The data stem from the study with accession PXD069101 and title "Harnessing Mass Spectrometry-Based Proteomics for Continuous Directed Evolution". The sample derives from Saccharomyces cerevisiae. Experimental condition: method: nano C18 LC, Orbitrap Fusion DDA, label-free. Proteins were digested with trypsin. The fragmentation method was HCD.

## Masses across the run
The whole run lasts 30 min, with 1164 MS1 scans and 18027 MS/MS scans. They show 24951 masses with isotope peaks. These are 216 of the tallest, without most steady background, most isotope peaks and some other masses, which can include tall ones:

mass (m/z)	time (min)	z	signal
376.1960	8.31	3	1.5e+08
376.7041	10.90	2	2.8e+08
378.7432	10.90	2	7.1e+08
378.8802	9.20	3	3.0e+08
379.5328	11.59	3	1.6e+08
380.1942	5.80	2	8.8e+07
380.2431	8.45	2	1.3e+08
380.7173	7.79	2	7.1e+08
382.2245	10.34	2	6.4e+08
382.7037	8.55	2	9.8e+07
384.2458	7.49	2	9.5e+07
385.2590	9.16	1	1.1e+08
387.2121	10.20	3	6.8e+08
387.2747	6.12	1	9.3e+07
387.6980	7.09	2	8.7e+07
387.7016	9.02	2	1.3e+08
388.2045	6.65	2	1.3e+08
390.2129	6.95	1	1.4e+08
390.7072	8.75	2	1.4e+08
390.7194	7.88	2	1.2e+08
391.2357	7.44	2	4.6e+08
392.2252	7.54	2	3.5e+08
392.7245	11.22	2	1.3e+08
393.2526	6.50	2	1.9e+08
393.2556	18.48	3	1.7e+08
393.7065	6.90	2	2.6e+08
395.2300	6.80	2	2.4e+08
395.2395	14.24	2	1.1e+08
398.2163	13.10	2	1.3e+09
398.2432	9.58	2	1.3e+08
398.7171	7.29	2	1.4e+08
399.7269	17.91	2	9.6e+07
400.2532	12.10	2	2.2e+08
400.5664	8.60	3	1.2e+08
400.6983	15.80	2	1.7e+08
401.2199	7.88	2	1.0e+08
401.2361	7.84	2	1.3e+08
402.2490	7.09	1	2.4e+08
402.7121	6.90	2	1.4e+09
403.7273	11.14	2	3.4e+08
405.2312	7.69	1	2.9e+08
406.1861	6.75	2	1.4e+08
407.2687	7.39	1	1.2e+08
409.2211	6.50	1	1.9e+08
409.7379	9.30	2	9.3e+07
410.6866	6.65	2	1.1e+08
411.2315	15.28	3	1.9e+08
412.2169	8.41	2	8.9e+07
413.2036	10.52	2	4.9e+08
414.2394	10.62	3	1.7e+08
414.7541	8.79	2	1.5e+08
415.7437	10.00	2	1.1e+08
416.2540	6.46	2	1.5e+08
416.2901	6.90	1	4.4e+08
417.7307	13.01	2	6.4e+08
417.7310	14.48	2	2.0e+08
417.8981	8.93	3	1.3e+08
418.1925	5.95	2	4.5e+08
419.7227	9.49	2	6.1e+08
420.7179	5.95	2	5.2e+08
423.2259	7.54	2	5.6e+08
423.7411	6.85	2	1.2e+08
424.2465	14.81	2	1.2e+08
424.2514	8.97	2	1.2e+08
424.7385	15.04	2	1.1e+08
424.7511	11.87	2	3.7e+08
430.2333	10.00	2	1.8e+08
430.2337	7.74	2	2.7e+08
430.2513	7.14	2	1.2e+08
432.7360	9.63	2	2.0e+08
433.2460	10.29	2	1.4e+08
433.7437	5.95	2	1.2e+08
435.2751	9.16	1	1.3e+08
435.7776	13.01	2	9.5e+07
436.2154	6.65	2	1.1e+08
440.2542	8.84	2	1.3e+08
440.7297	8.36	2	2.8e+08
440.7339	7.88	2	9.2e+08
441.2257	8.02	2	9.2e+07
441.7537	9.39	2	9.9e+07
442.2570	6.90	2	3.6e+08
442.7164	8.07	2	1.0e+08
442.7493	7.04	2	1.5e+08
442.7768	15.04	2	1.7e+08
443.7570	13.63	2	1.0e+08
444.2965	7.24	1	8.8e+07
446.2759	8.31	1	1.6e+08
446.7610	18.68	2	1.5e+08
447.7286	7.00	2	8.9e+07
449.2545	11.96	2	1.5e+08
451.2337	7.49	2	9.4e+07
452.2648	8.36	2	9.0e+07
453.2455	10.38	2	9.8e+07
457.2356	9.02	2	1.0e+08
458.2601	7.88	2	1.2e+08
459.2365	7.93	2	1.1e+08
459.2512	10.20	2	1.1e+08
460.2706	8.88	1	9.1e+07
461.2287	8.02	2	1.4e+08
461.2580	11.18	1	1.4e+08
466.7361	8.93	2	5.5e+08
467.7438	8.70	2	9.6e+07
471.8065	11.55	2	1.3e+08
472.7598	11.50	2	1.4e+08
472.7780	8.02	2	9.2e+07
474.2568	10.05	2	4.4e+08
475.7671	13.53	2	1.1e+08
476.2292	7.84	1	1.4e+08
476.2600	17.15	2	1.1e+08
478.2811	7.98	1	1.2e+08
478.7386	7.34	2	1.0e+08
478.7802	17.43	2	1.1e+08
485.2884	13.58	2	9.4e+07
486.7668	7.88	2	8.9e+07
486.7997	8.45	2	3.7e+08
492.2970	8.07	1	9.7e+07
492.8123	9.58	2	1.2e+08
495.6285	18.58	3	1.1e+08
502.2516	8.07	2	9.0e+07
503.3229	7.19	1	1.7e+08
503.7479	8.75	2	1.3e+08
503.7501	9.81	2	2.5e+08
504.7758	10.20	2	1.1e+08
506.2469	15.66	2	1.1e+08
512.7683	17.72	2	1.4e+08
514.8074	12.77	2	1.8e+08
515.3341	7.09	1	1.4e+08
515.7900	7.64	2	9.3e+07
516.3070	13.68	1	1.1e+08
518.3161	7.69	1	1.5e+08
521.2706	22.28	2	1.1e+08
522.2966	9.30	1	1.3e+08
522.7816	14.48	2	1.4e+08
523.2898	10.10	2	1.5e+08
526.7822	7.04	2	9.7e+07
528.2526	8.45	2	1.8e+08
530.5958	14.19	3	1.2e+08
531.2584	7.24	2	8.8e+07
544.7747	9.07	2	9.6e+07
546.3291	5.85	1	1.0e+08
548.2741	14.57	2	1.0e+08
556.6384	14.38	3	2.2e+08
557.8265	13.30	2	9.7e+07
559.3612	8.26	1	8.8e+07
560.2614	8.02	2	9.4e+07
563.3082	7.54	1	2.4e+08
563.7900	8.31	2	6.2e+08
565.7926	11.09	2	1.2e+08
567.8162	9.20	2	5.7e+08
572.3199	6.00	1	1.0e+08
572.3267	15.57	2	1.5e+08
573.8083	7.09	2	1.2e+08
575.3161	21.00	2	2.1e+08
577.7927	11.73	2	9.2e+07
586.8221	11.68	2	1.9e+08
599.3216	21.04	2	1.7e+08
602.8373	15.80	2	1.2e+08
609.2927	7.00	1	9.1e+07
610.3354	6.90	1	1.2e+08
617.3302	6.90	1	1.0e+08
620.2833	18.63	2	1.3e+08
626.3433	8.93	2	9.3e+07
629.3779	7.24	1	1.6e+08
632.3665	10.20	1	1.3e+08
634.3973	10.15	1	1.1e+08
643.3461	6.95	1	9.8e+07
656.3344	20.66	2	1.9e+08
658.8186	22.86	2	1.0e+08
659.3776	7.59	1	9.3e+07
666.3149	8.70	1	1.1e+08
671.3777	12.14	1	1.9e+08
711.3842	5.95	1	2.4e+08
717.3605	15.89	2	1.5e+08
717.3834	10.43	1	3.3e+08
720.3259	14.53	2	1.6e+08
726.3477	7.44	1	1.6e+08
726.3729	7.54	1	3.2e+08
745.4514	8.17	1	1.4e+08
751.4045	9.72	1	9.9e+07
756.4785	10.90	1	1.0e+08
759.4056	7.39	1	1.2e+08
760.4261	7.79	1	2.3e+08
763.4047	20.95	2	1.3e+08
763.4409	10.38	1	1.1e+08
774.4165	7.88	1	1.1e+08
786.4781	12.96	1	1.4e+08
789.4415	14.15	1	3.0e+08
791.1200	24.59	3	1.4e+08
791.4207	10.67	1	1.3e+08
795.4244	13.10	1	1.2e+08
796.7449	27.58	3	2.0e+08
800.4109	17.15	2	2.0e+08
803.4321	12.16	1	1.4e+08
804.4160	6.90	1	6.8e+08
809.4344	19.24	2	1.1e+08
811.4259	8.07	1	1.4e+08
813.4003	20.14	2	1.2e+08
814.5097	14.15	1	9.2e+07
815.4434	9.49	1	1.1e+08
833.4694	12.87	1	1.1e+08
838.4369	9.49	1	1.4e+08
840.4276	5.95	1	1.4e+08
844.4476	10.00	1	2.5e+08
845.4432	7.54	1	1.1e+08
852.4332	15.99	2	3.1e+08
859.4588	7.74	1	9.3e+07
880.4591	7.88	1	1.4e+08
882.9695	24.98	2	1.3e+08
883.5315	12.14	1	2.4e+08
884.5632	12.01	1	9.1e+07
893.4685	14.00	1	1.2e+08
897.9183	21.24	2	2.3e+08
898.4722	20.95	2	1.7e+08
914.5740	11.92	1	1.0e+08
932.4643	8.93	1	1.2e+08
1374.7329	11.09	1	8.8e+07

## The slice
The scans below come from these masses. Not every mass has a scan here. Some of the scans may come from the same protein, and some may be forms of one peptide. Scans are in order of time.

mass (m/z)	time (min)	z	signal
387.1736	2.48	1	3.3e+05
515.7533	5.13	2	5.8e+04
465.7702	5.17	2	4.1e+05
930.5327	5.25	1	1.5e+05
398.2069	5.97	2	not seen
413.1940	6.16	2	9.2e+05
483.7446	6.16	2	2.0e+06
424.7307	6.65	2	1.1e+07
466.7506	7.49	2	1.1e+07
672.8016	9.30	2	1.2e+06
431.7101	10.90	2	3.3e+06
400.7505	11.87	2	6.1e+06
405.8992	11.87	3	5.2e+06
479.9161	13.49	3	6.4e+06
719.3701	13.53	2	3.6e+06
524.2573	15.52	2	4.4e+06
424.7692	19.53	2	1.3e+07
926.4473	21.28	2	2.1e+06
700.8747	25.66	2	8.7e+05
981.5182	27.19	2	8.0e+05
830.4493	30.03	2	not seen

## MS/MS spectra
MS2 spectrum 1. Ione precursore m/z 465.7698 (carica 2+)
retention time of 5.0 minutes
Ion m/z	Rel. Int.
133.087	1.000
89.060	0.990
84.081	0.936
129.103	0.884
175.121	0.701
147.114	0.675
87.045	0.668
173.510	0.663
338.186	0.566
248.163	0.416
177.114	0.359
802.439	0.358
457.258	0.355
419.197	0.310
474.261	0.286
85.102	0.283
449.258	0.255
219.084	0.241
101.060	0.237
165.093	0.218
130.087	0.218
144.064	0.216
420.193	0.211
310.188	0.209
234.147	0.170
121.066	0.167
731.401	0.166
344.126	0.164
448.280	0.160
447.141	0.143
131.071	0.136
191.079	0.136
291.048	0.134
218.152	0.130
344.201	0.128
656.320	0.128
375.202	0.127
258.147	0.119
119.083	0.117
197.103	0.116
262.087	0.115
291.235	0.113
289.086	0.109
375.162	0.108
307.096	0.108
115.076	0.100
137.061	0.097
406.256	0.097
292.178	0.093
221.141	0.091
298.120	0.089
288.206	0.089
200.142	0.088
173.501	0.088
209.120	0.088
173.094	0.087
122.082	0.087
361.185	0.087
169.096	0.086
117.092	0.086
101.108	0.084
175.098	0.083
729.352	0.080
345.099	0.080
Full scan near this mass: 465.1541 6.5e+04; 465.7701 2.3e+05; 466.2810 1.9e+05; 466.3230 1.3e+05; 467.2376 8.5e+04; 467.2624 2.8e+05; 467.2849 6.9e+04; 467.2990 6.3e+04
Peak identities: 147.114 (y_1 +K) | 248.163 (y_2 +T) | 474.261 (y_4 +PE) | 731.401 (y_6 +EK) | 802.439 (y_7 +A) | 200.142 (b_2 +KA) | 129.103 (y_1-H2O) | 130.087 (y_1-NH3) | 101.108 (a_1) | 457.258 (precursor-NH3 2+) | 84.081 (imm. K-NH3)
Best hit: KAEKPETK (confidence 0.99)

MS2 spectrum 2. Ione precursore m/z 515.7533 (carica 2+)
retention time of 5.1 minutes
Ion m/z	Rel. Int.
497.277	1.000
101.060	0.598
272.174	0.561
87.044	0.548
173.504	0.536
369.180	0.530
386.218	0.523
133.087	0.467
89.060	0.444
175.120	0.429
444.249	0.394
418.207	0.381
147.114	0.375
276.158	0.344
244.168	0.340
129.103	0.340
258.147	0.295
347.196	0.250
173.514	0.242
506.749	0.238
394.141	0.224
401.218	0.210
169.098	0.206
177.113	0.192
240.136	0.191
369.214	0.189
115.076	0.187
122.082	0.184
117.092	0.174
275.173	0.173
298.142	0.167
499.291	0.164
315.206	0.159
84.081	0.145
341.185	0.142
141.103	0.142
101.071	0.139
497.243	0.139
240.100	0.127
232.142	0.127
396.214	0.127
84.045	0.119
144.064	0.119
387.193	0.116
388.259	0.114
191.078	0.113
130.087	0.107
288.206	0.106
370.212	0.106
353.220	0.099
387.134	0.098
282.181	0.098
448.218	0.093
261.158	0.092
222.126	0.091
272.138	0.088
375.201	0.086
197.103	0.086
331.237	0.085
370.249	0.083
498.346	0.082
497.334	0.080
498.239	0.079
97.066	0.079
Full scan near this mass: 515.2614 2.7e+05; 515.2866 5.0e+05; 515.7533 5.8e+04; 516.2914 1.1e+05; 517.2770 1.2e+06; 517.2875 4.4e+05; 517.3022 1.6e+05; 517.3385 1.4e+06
Peak identities: 147.114 (y_1 +K) | 261.158 (y_2 +N) | 129.103 (y_1-H2O) | 130.087 (y_1-NH3) | 240.100 (b_2-NH3) | 101.071 (a_1) | 506.749 (precursor-H2O 2+) | 84.045 (imm. E-H2O) | 84.081 (imm. K-NH3)
Best hit: QQQEQQNK (confidence 0.85) / something unlisted (confidence 0.15)

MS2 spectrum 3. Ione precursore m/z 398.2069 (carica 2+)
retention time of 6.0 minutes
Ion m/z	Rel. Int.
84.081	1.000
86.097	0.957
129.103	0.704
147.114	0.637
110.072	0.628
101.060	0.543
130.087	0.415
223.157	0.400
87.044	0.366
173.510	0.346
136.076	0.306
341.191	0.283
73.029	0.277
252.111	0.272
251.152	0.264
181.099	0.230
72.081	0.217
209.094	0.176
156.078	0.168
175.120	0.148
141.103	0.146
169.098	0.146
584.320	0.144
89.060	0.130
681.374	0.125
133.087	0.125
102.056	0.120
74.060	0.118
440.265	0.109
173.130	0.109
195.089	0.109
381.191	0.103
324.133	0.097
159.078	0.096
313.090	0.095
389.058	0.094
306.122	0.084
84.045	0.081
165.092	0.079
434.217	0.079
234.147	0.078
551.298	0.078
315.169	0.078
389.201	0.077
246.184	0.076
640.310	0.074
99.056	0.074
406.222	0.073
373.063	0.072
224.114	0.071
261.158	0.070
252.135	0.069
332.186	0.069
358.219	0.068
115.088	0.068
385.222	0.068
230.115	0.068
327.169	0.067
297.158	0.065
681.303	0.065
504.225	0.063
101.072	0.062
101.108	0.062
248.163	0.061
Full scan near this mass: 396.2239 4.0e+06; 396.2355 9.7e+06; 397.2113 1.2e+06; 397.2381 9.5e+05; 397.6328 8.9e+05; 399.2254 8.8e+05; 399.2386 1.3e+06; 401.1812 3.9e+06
Peak identities: 147.114 (y_1 +K) | 246.184 (y_2 +V) | 440.265 (y_4 +GH) | 129.103 (y_1-H2O) | 130.087 (y_1-NH3) | 551.298 (y_5-H2O) | 209.094 (b_2-H2O) | 102.056 (a_1) | 389.201 (precursor-H2O 2+) | 72.081 (imm. V) | 84.045 (imm. E-H2O) | 84.081 (imm. K-NH3) | 101.108 (imm. K) | 110.072 (imm. H)
Best hit: EPEGHVK (confidence 0.90)

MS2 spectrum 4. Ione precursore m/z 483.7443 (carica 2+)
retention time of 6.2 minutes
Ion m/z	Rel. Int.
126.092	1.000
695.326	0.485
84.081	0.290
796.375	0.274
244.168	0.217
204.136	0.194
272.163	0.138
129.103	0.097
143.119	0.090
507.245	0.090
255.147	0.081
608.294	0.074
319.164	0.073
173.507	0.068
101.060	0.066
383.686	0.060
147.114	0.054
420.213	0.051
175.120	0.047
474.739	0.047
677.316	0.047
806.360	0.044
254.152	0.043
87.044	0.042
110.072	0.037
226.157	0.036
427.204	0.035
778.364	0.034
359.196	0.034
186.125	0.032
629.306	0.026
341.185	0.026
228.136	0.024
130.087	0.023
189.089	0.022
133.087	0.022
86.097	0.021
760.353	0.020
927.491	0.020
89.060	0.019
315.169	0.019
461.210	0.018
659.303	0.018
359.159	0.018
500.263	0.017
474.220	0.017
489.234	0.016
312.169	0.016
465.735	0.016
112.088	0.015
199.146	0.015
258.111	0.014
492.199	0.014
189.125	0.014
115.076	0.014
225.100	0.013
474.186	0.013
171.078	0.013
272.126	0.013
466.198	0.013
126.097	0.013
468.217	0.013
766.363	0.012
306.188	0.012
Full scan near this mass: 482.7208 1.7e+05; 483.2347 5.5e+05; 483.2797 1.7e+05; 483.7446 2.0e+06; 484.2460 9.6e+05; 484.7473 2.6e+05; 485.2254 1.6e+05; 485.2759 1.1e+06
Peak identities: 147.114 (y_1 +K) | 204.136 (y_2 +G) | 608.294 (y_6) | 359.196 (b_3 +KTE) | 129.103 (y_1-H2O) | 130.087 (y_1-NH3) | 186.125 (y_2-H2O) | 341.185 (b_3-H2O) | 474.739 (precursor-H2O 2+) | 84.081 (imm. K-NH3)
Best hit: KTEESSTGK (confidence 0.60) / LSHENNPR (confidence 0.20) / something unlisted (confidence 0.20)

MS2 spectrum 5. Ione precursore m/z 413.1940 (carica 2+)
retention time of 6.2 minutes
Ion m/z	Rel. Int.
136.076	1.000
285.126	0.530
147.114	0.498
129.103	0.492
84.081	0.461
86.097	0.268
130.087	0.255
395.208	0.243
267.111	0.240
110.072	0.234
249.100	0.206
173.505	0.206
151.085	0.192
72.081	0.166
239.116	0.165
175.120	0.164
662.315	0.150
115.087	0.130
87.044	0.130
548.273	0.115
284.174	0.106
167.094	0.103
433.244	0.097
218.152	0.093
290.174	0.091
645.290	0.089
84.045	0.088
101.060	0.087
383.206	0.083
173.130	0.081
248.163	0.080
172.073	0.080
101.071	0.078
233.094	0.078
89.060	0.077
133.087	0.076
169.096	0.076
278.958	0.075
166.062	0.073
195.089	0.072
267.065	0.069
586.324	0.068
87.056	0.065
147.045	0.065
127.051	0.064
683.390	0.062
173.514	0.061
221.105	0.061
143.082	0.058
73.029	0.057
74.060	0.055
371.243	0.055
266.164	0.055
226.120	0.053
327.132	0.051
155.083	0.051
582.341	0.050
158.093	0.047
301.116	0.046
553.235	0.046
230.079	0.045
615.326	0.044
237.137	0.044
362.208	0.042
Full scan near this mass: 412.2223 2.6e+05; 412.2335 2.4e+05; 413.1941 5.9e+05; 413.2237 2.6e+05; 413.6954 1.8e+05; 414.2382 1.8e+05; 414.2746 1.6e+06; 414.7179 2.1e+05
Peak identities: 147.114 (y_1 +K) | 248.163 (y_2 +T) | 362.208 (y_3 +N) | 433.244 (y_4 +A) | 548.273 (y_5 +D) | 662.315 (y_6 +N) | 129.103 (y_1-H2O) | 130.087 (y_1-NH3) | 645.290 (y_6-NH3) | 301.116 (internal NDA) | 74.060 (imm. T) | 84.081 (imm. K-NH3) | 87.056 (imm. N) | 136.076 (imm. Y)
Best hit: YNDANTK (confidence 0.99)

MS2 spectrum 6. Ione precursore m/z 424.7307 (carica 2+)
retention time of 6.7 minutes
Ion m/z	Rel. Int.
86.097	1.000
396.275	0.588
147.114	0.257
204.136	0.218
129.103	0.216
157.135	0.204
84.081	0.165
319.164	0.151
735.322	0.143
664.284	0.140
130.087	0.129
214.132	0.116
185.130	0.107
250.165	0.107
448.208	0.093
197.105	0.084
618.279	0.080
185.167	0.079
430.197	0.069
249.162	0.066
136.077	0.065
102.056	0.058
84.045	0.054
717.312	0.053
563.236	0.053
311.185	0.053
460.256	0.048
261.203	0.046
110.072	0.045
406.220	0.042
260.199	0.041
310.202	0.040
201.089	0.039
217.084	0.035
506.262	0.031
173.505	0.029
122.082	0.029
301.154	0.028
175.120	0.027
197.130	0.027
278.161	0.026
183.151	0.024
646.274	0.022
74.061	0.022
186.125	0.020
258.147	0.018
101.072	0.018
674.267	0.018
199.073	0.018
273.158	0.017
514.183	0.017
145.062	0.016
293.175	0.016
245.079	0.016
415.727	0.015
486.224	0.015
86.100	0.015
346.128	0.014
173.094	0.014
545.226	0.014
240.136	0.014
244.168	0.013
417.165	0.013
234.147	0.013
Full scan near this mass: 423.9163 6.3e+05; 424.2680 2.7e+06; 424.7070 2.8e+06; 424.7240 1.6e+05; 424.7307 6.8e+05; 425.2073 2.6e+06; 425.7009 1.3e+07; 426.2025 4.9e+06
Peak identities: 147.114 (y_1 +K) | 506.262 (y_5) | 129.103 (y_1-H2O) | 130.087 (y_1-NH3) | 258.147 (y_2-NH3) | 101.072 (a_1) | 415.727 (precursor-H2O 2+) | 74.061 (imm. T) | 84.045 (imm. Q-NH3) | 84.081 (imm. K-NH3) | 86.097 (imm. L/I)
Best hit: QTLGSSQK (confidence 0.85) / something unlisted (confidence 0.15)

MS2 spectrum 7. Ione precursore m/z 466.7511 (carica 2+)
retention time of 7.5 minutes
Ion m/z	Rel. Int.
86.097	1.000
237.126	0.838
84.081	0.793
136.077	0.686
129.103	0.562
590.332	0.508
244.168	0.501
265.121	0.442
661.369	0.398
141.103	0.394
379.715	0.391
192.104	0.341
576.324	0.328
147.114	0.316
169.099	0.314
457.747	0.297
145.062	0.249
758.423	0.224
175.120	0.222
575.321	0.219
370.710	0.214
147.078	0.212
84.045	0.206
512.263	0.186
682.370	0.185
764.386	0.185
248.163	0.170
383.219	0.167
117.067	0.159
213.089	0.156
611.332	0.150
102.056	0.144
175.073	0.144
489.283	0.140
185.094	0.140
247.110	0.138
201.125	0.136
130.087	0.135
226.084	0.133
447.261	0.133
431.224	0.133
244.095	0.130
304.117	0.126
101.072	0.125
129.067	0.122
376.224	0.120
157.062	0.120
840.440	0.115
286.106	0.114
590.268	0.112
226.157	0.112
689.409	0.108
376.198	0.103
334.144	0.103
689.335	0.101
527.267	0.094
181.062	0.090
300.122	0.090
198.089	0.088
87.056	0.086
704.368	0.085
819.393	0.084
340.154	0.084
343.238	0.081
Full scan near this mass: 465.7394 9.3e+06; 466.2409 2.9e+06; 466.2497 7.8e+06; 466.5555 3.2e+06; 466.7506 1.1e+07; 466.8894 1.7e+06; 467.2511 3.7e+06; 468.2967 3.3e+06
Peak identities: 147.114 (y_1 +K) | 248.163 (y_2 +T) | 376.224 (y_4 +GA) | 447.261 (y_5 +A) | 575.321 (y_7 +GA) | 244.095 (b_2 +QD) | 129.103 (y_1-H2O) | 130.087 (y_1-NH3) | 226.084 (b_2-H2O) | 340.154 (b_3-NH3) | 101.072 (a_1) | 84.045 (imm. Q-NH3) | 84.081 (imm. K-NH3) | 86.097 (imm. L/I) | 576.324 (y_7 isotope)
Best hit: QDLGAAGATK picked at isotope +1 (confidence 0.85) / something unlisted (confidence 0.15)

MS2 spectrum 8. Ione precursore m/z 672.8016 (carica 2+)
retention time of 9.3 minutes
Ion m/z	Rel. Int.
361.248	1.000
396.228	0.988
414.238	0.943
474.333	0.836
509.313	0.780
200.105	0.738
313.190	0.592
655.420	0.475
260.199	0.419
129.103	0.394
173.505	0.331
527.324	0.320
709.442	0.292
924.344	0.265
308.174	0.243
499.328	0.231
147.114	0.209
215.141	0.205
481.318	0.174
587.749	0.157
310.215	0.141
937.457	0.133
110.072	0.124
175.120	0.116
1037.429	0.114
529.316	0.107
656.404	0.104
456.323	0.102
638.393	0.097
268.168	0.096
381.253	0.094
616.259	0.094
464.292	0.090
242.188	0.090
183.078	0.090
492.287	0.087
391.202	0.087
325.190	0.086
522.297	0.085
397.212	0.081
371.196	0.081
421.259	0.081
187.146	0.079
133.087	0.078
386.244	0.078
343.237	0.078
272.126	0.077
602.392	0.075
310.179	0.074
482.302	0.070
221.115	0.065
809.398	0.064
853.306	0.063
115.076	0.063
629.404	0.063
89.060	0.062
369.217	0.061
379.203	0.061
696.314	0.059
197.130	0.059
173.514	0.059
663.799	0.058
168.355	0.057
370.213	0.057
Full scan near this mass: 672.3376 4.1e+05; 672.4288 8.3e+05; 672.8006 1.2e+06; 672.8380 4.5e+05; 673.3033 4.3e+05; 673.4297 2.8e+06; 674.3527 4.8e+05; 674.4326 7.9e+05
Peak identities: 175.120 (y_1 +R) | 853.306 (y_7) | 924.344 (y_8 +A) | 1037.429 (y_9 +L) | 587.749 (y_10 2+ +H) | 616.259 (y_11 2+ +G) | 308.174 (b_3 +IGH) | 421.259 (b_4 +L) | 663.799 (precursor-H2O 2+) | 110.072 (imm. H)
Best hit: IGHLAEDCDSER (confidence 0.90)

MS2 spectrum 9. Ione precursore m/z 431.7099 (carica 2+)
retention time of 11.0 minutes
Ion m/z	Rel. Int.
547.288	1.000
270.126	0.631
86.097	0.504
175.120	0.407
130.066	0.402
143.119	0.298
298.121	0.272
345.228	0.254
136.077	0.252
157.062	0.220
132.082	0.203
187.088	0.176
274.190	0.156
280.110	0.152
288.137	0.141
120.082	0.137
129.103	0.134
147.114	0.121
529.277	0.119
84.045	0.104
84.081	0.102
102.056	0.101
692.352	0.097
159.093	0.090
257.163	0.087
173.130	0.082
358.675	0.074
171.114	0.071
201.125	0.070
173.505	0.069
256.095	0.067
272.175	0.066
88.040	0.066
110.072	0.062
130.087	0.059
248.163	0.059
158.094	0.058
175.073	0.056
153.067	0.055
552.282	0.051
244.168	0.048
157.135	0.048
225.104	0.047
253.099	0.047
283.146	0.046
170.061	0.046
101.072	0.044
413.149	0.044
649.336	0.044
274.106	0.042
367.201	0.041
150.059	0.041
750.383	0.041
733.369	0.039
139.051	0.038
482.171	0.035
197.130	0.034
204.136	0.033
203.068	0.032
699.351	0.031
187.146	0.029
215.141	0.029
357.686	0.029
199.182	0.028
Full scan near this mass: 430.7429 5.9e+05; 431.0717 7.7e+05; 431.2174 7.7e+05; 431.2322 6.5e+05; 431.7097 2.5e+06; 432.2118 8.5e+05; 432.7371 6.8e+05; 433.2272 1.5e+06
Peak identities: 175.120 (y_1 +R) | 274.190 (y_2 +V) | 345.228 (y_3 +A) | 547.288 (y_5 +DS) | 733.369 (y_6 +W) | 158.094 (y_1-NH3) | 257.163 (y_2-NH3) | 529.277 (y_5-H2O) | 358.675 (y_6-NH3 2+) | 298.121 (b_2-H2O) | 413.149 (b_3-H2O) | 102.056 (a_1) | 288.137 (a_2) | 256.095 (internal DSA-H2O) | 274.106 (internal DSA) | 84.045 (imm. E-H2O) | 88.040 (imm. D) | 159.093 (imm. W)
Best hit: EWDSAVR (confidence 0.95)

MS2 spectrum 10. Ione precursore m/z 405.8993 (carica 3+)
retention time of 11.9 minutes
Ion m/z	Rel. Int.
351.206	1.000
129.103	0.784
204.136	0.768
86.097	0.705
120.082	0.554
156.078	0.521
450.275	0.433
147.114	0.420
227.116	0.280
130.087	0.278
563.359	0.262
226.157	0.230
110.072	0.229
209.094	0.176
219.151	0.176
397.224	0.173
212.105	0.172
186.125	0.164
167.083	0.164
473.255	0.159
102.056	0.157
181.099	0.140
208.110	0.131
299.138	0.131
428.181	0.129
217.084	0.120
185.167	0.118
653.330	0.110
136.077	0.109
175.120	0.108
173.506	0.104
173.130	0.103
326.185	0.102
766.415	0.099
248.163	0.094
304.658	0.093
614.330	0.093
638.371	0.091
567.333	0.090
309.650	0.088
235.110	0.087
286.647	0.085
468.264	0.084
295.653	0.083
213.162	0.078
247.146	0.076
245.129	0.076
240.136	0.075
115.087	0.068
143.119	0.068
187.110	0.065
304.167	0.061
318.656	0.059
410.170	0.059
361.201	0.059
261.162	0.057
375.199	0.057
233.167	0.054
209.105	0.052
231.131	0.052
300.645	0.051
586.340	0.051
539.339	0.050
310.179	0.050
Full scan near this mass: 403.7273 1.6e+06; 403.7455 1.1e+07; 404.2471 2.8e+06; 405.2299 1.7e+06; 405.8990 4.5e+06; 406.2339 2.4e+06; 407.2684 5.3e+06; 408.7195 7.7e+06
Peak identities: 147.114 (y_1 +K) | 204.136 (y_2 +G) | 351.206 (y_3 +F) | 450.275 (y_4 +V) | 563.359 (y_5 +L) | 226.157 (b_2 +PK) | 653.330 (b_6) | 766.415 (b_7 +L) | 129.103 (y_1-H2O) | 130.087 (y_1-NH3) | 186.125 (y_2-H2O) | 187.110 (y_2-NH3) | 318.656 (b_6-NH3 2+) | 375.199 (b_7-NH3 2+) | 185.167 (internal LV-CO) | 212.105 (internal PN) | 213.162 (internal LV) | 217.084 (internal SE) | 219.151 (internal VF-CO) | 247.146 (internal VF) | 299.138 (internal PNS) | 304.167 (internal VFG) | 428.181 (internal PNSE) | 86.097 (imm. L/I) | 102.056 (imm. E) | 120.082 (imm. F)
Best hit: PKPNSELVFGK (confidence 0.99)

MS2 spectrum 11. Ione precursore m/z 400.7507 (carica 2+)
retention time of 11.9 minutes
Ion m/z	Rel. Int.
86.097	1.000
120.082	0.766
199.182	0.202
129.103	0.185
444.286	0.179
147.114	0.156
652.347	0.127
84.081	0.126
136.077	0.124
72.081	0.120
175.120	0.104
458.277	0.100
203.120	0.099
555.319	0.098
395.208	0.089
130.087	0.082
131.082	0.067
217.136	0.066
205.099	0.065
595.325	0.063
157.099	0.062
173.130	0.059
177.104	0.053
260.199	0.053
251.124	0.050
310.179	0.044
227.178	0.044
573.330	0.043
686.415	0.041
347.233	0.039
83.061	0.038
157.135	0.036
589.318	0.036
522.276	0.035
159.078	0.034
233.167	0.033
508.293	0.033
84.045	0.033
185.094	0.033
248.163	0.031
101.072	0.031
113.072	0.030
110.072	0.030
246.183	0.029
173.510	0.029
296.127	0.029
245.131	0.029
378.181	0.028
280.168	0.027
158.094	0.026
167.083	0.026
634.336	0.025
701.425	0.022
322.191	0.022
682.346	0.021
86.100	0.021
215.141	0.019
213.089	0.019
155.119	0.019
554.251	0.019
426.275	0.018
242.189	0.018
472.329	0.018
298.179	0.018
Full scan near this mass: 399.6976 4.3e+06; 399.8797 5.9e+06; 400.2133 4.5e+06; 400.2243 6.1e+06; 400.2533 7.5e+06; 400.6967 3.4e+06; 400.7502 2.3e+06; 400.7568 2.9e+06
Peak identities: 147.114 (y_1 +K) | 246.183 (y_2 +V) | 701.425 (y_7) | 157.099 (b_2 +VG) | 555.319 (b_6) | 130.087 (y_1-NH3) | 129.103 (a_2) | 242.189 (a_3) | 72.081 (imm. V) | 84.081 (imm. K-NH3) | 86.097 (imm. L/I)
Best hit: VGLVADVK (confidence 0.90)

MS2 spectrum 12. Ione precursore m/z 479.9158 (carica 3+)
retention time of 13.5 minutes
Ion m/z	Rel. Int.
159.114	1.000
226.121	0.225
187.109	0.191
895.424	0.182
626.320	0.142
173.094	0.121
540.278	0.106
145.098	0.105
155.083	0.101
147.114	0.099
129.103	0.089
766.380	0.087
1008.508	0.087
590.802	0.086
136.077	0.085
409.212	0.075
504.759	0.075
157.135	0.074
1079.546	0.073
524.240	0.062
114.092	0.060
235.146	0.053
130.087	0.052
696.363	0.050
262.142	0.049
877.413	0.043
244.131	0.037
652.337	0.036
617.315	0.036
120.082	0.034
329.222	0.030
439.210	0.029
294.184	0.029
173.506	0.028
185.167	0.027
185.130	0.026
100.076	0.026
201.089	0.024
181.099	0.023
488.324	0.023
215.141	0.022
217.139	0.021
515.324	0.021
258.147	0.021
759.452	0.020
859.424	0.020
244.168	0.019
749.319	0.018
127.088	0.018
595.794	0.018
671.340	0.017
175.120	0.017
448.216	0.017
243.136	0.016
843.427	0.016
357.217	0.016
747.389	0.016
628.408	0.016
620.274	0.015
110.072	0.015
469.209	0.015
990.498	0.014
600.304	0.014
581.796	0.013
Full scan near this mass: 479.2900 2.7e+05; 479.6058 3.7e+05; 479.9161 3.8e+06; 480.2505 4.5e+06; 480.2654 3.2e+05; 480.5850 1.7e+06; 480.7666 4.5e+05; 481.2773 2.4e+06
Peak identities: 147.114 (y_1 +K) | 262.142 (y_2 +D) | 409.212 (y_3 +F) | 524.240 (y_4 +D) | 652.337 (y_5 +K) | 766.380 (y_6 +N) | 895.424 (y_7 +E) | 448.216 (y_7 2+) | 1008.508 (y_8 +I) | 504.759 (y_8 2+) | 1079.546 (y_9 +A) | 540.278 (y_9 2+) | 590.802 (y_10 2+ +T) | 626.320 (y_11 2+ +A) | 187.109 (b_2 +SV) | 258.147 (b_3 +A) | 129.103 (y_1-H2O) | 130.087 (y_1-NH3) | 244.131 (y_2-H2O) | 877.413 (y_7-H2O) | 439.210 (y_7-H2O 2+) | 990.498 (y_8-H2O) | 581.796 (y_10-H2O 2+) | 617.315 (y_11-H2O 2+) | 159.114 (a_2) | 145.098 (internal AT-CO) | 155.083 (internal AT-H2O) | 157.135 (internal AI-CO) | 173.094 (internal AT) | 185.130 (internal AI) | 215.141 (internal IE-CO) | 243.136 (internal IE) | 357.217 (internal ATAI) | 120.082 (imm. F)
Best hit: SVATAIENKDFDK (confidence 0.99)

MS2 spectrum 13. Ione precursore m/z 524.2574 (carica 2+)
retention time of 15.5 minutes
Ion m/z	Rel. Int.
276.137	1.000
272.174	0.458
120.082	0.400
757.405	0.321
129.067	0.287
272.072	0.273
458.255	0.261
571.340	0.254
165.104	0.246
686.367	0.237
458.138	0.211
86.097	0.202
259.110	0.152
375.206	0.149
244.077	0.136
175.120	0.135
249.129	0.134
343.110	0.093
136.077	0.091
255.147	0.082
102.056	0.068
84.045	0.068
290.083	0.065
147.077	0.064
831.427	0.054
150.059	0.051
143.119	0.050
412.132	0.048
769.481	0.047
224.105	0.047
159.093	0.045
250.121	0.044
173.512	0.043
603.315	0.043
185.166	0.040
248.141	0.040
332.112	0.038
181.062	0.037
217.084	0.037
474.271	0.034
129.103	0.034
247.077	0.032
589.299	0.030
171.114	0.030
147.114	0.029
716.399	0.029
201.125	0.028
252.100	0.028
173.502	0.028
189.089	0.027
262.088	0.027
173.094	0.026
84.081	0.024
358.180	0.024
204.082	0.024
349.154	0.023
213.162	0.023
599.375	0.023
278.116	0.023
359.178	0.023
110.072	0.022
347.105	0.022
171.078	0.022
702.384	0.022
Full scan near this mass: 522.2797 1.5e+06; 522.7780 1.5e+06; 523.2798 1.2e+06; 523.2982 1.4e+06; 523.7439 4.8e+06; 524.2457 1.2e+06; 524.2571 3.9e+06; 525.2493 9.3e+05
Peak identities: 175.120 (y_1 +R) | 474.271 (y_4 +DAL) | 603.315 (y_5 +E) | 716.399 (y_6 +L) | 831.427 (y_7 +D) | 217.084 (b_2 +TD) | 332.112 (b_3 +D) | 189.089 (a_2) | 84.045 (imm. E-H2O) | 86.097 (imm. L/I) | 102.056 (imm. E)
Best hit: TDDLEDALR (confidence 0.90)

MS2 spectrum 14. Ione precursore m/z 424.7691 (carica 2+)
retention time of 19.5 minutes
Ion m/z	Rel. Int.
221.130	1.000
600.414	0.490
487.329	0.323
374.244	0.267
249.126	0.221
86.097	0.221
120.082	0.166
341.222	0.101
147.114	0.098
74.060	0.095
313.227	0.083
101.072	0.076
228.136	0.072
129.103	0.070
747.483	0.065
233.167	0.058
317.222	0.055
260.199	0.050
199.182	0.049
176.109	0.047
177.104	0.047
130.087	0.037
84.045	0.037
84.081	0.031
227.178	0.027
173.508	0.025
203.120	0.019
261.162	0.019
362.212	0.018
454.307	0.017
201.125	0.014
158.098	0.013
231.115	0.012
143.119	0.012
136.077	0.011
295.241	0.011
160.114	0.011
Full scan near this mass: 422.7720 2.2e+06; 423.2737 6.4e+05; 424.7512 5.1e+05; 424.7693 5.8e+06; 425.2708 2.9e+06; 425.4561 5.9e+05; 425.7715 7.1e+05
Peak identities: 147.114 (y_1 +K) | 260.199 (y_2 +L) | 317.222 (y_3 +G) | 374.244 (y_4 +G) | 487.329 (y_5 +L) | 600.414 (y_6 +I) | 747.483 (y_7 +F) | 249.126 (b_2 +TF) | 362.212 (b_3 +I) | 129.103 (y_1-H2O) | 130.087 (y_1-NH3) | 231.115 (b_2-H2O) | 74.060 (a_1) | 221.130 (a_2) | 199.182 (internal IL-CO) | 227.178 (internal IL) | 228.136 (internal LGG) | 233.167 (internal FI-CO) | 261.162 (internal FI) | 341.222 (internal ILGG) | 84.081 (imm. K-NH3) | 86.097 (imm. L/I) | 120.082 (imm. F)
Best hit: TFILGGLK (confidence 0.99)

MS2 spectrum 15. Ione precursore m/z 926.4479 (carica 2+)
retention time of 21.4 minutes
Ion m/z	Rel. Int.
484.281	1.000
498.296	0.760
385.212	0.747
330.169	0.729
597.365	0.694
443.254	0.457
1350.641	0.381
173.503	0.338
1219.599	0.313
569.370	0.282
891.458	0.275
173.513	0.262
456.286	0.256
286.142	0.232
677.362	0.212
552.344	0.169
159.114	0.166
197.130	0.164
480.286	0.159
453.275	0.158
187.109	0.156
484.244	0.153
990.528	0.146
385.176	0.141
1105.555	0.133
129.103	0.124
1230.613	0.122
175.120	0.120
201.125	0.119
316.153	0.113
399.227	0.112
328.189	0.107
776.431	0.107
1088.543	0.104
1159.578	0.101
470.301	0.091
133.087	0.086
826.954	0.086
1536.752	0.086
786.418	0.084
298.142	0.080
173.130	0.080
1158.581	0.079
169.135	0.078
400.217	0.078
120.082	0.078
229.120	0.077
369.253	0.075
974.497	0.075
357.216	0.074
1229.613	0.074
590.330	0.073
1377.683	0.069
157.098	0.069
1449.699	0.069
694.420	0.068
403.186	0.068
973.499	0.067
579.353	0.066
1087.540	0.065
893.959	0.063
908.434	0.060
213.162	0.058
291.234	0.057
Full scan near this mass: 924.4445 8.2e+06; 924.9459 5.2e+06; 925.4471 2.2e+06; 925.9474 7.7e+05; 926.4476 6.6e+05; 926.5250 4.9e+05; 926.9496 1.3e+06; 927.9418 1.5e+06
Peak identities: 175.120 (y_1 +R) | 590.330 (y_5) | 677.362 (y_6 +S) | 776.431 (y_7 +V) | 891.458 (y_8 +D) | 990.528 (y_9 +V) | 1105.555 (y_10 +D) | 1219.599 (y_11 +N) | 1350.641 (y_12 +M) | 1449.699 (y_13 +V) | 1536.752 (y_14 +S) | 187.109 (b_2 +SV) | 316.153 (b_3 +E) | 403.186 (b_4 +S) | 973.499 (y_9-NH3) | 1087.540 (y_10-H2O) | 298.142 (b_3-H2O) | 385.176 (b_4-H2O) | 484.244 (b_5-H2O) | 159.114 (a_2) | 974.497 (y_9-NH3 isotope)
Best hit: SVESVMNDVDVSSQLSR (confidence 0.99)

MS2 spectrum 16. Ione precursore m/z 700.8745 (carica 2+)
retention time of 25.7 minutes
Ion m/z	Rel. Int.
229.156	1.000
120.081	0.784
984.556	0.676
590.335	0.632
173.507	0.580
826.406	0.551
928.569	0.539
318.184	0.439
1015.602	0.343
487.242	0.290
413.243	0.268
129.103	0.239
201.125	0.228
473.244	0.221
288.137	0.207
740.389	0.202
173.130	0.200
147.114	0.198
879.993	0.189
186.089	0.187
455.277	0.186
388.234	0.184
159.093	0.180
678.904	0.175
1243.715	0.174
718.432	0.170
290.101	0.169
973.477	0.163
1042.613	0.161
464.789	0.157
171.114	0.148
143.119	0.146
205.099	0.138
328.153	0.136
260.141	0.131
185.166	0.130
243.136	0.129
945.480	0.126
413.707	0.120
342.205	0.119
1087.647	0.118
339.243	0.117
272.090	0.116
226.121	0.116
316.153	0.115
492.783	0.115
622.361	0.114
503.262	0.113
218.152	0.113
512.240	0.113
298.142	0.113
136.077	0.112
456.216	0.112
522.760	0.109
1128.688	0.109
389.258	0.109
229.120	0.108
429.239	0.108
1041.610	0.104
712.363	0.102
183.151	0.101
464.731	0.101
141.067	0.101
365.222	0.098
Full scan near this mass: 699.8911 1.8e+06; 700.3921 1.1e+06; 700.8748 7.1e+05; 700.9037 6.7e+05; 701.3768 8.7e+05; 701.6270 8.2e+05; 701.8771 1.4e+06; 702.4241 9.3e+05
Peak identities: 229.156 (y_2 +PL) | 740.389 (y_7) | 171.114 (b_2 +AV) | 413.243 (b_4 +LE) | 143.119 (a_2) | 120.081 (imm. F)
Best hit: AVLEFTPETPSPL (confidence 0.35) / something unlisted (confidence 0.65)

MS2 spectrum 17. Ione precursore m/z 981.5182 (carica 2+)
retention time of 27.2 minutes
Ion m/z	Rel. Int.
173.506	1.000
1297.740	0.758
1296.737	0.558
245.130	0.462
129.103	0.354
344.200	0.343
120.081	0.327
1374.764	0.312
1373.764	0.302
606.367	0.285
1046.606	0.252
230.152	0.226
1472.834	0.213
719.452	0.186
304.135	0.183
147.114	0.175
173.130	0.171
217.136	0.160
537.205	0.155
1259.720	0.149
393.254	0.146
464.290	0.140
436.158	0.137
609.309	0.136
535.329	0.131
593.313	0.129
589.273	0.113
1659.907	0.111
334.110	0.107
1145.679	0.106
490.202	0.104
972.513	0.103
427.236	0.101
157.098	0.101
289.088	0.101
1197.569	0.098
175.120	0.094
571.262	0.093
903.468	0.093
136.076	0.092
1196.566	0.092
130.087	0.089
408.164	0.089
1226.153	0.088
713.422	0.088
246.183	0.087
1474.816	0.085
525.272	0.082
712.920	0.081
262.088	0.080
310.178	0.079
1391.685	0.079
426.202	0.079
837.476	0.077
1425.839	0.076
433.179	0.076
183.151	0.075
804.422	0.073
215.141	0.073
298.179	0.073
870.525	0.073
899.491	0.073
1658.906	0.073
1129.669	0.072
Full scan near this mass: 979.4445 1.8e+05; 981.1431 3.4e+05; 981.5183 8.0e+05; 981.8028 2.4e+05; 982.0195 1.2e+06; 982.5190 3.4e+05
Peak identities: no assignments
Best hit: no reliable match

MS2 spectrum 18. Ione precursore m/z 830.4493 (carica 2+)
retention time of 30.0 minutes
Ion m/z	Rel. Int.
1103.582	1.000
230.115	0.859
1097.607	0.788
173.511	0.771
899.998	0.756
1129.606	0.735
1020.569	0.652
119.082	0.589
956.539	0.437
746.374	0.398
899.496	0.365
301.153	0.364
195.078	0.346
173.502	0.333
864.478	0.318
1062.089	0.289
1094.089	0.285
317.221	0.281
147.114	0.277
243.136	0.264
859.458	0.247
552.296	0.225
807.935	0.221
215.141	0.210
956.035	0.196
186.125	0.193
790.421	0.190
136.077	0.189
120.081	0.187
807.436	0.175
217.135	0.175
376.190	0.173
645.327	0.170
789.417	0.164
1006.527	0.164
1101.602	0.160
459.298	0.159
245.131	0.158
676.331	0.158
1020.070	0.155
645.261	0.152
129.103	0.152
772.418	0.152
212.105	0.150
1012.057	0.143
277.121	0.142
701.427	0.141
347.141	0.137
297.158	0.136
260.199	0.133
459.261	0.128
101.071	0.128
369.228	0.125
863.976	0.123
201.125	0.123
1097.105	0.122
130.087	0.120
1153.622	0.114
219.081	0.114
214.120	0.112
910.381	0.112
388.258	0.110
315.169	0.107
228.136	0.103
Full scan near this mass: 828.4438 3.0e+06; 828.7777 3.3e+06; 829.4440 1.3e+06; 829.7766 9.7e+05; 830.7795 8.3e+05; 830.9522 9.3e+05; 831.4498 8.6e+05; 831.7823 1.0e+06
Peak identities: 147.114 (y_1 +K) | 260.199 (y_2 +L) | 1101.602 (y_9) | 214.120 (b_2 +NV) | 315.169 (b_3 +T) | 129.103 (y_1-H2O) | 130.087 (y_1-NH3) | 297.158 (b_3-H2O) | 186.125 (a_2) | 120.081 (imm. F)
Best hit: NVTMIDDLIHFTLK (confidence 0.90)

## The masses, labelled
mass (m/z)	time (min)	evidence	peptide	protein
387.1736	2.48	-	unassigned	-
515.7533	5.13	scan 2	QQQEQQNK	ARC1
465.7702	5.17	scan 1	KAEKPETK	YRB1
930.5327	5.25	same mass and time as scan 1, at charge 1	KAEKPETK	YRB1
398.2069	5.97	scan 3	EPEGHVK	CCT8
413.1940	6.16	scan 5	YNDANTK	VTC1
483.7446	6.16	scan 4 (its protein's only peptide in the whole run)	KTEESSTGK (uncertain)	NSP1, if the peptide is right (rests on one peptide)
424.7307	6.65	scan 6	QTLGSSQK	PFK1
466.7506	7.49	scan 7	QDLGAAGATK picked at isotope +1	NHP2
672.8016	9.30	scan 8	IGHLAEDCDSER	GIS2
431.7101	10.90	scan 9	EWDSAVR	YSA1
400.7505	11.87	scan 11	VGLVADVK	APE2
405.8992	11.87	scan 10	PKPNSELVFGK	BAT2
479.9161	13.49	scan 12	SVATAIENKDFDK	PFK1
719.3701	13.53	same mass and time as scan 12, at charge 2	SVATAIENKDFDK	PFK1
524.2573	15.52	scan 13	TDDLEDALR	GCN3
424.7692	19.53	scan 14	TFILGGLK	GUS1
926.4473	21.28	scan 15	SVESVMNDVDVSSQLSR	SSE1
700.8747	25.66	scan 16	AVLEFTPETPSPL (only a guess)	PFK1, if the peptide is right
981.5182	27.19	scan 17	unassigned	-
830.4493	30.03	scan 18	NVTMIDDLIHFTLK	COR1

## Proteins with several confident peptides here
- Scans 6 and 12: 2 peptides of ATP-dependent 6-phosphofructokinase subunit alpha (PFK1, P16861). These scans cover residues 197-204 and 547-559 of its 987 residues. Scan 16 may belong here too.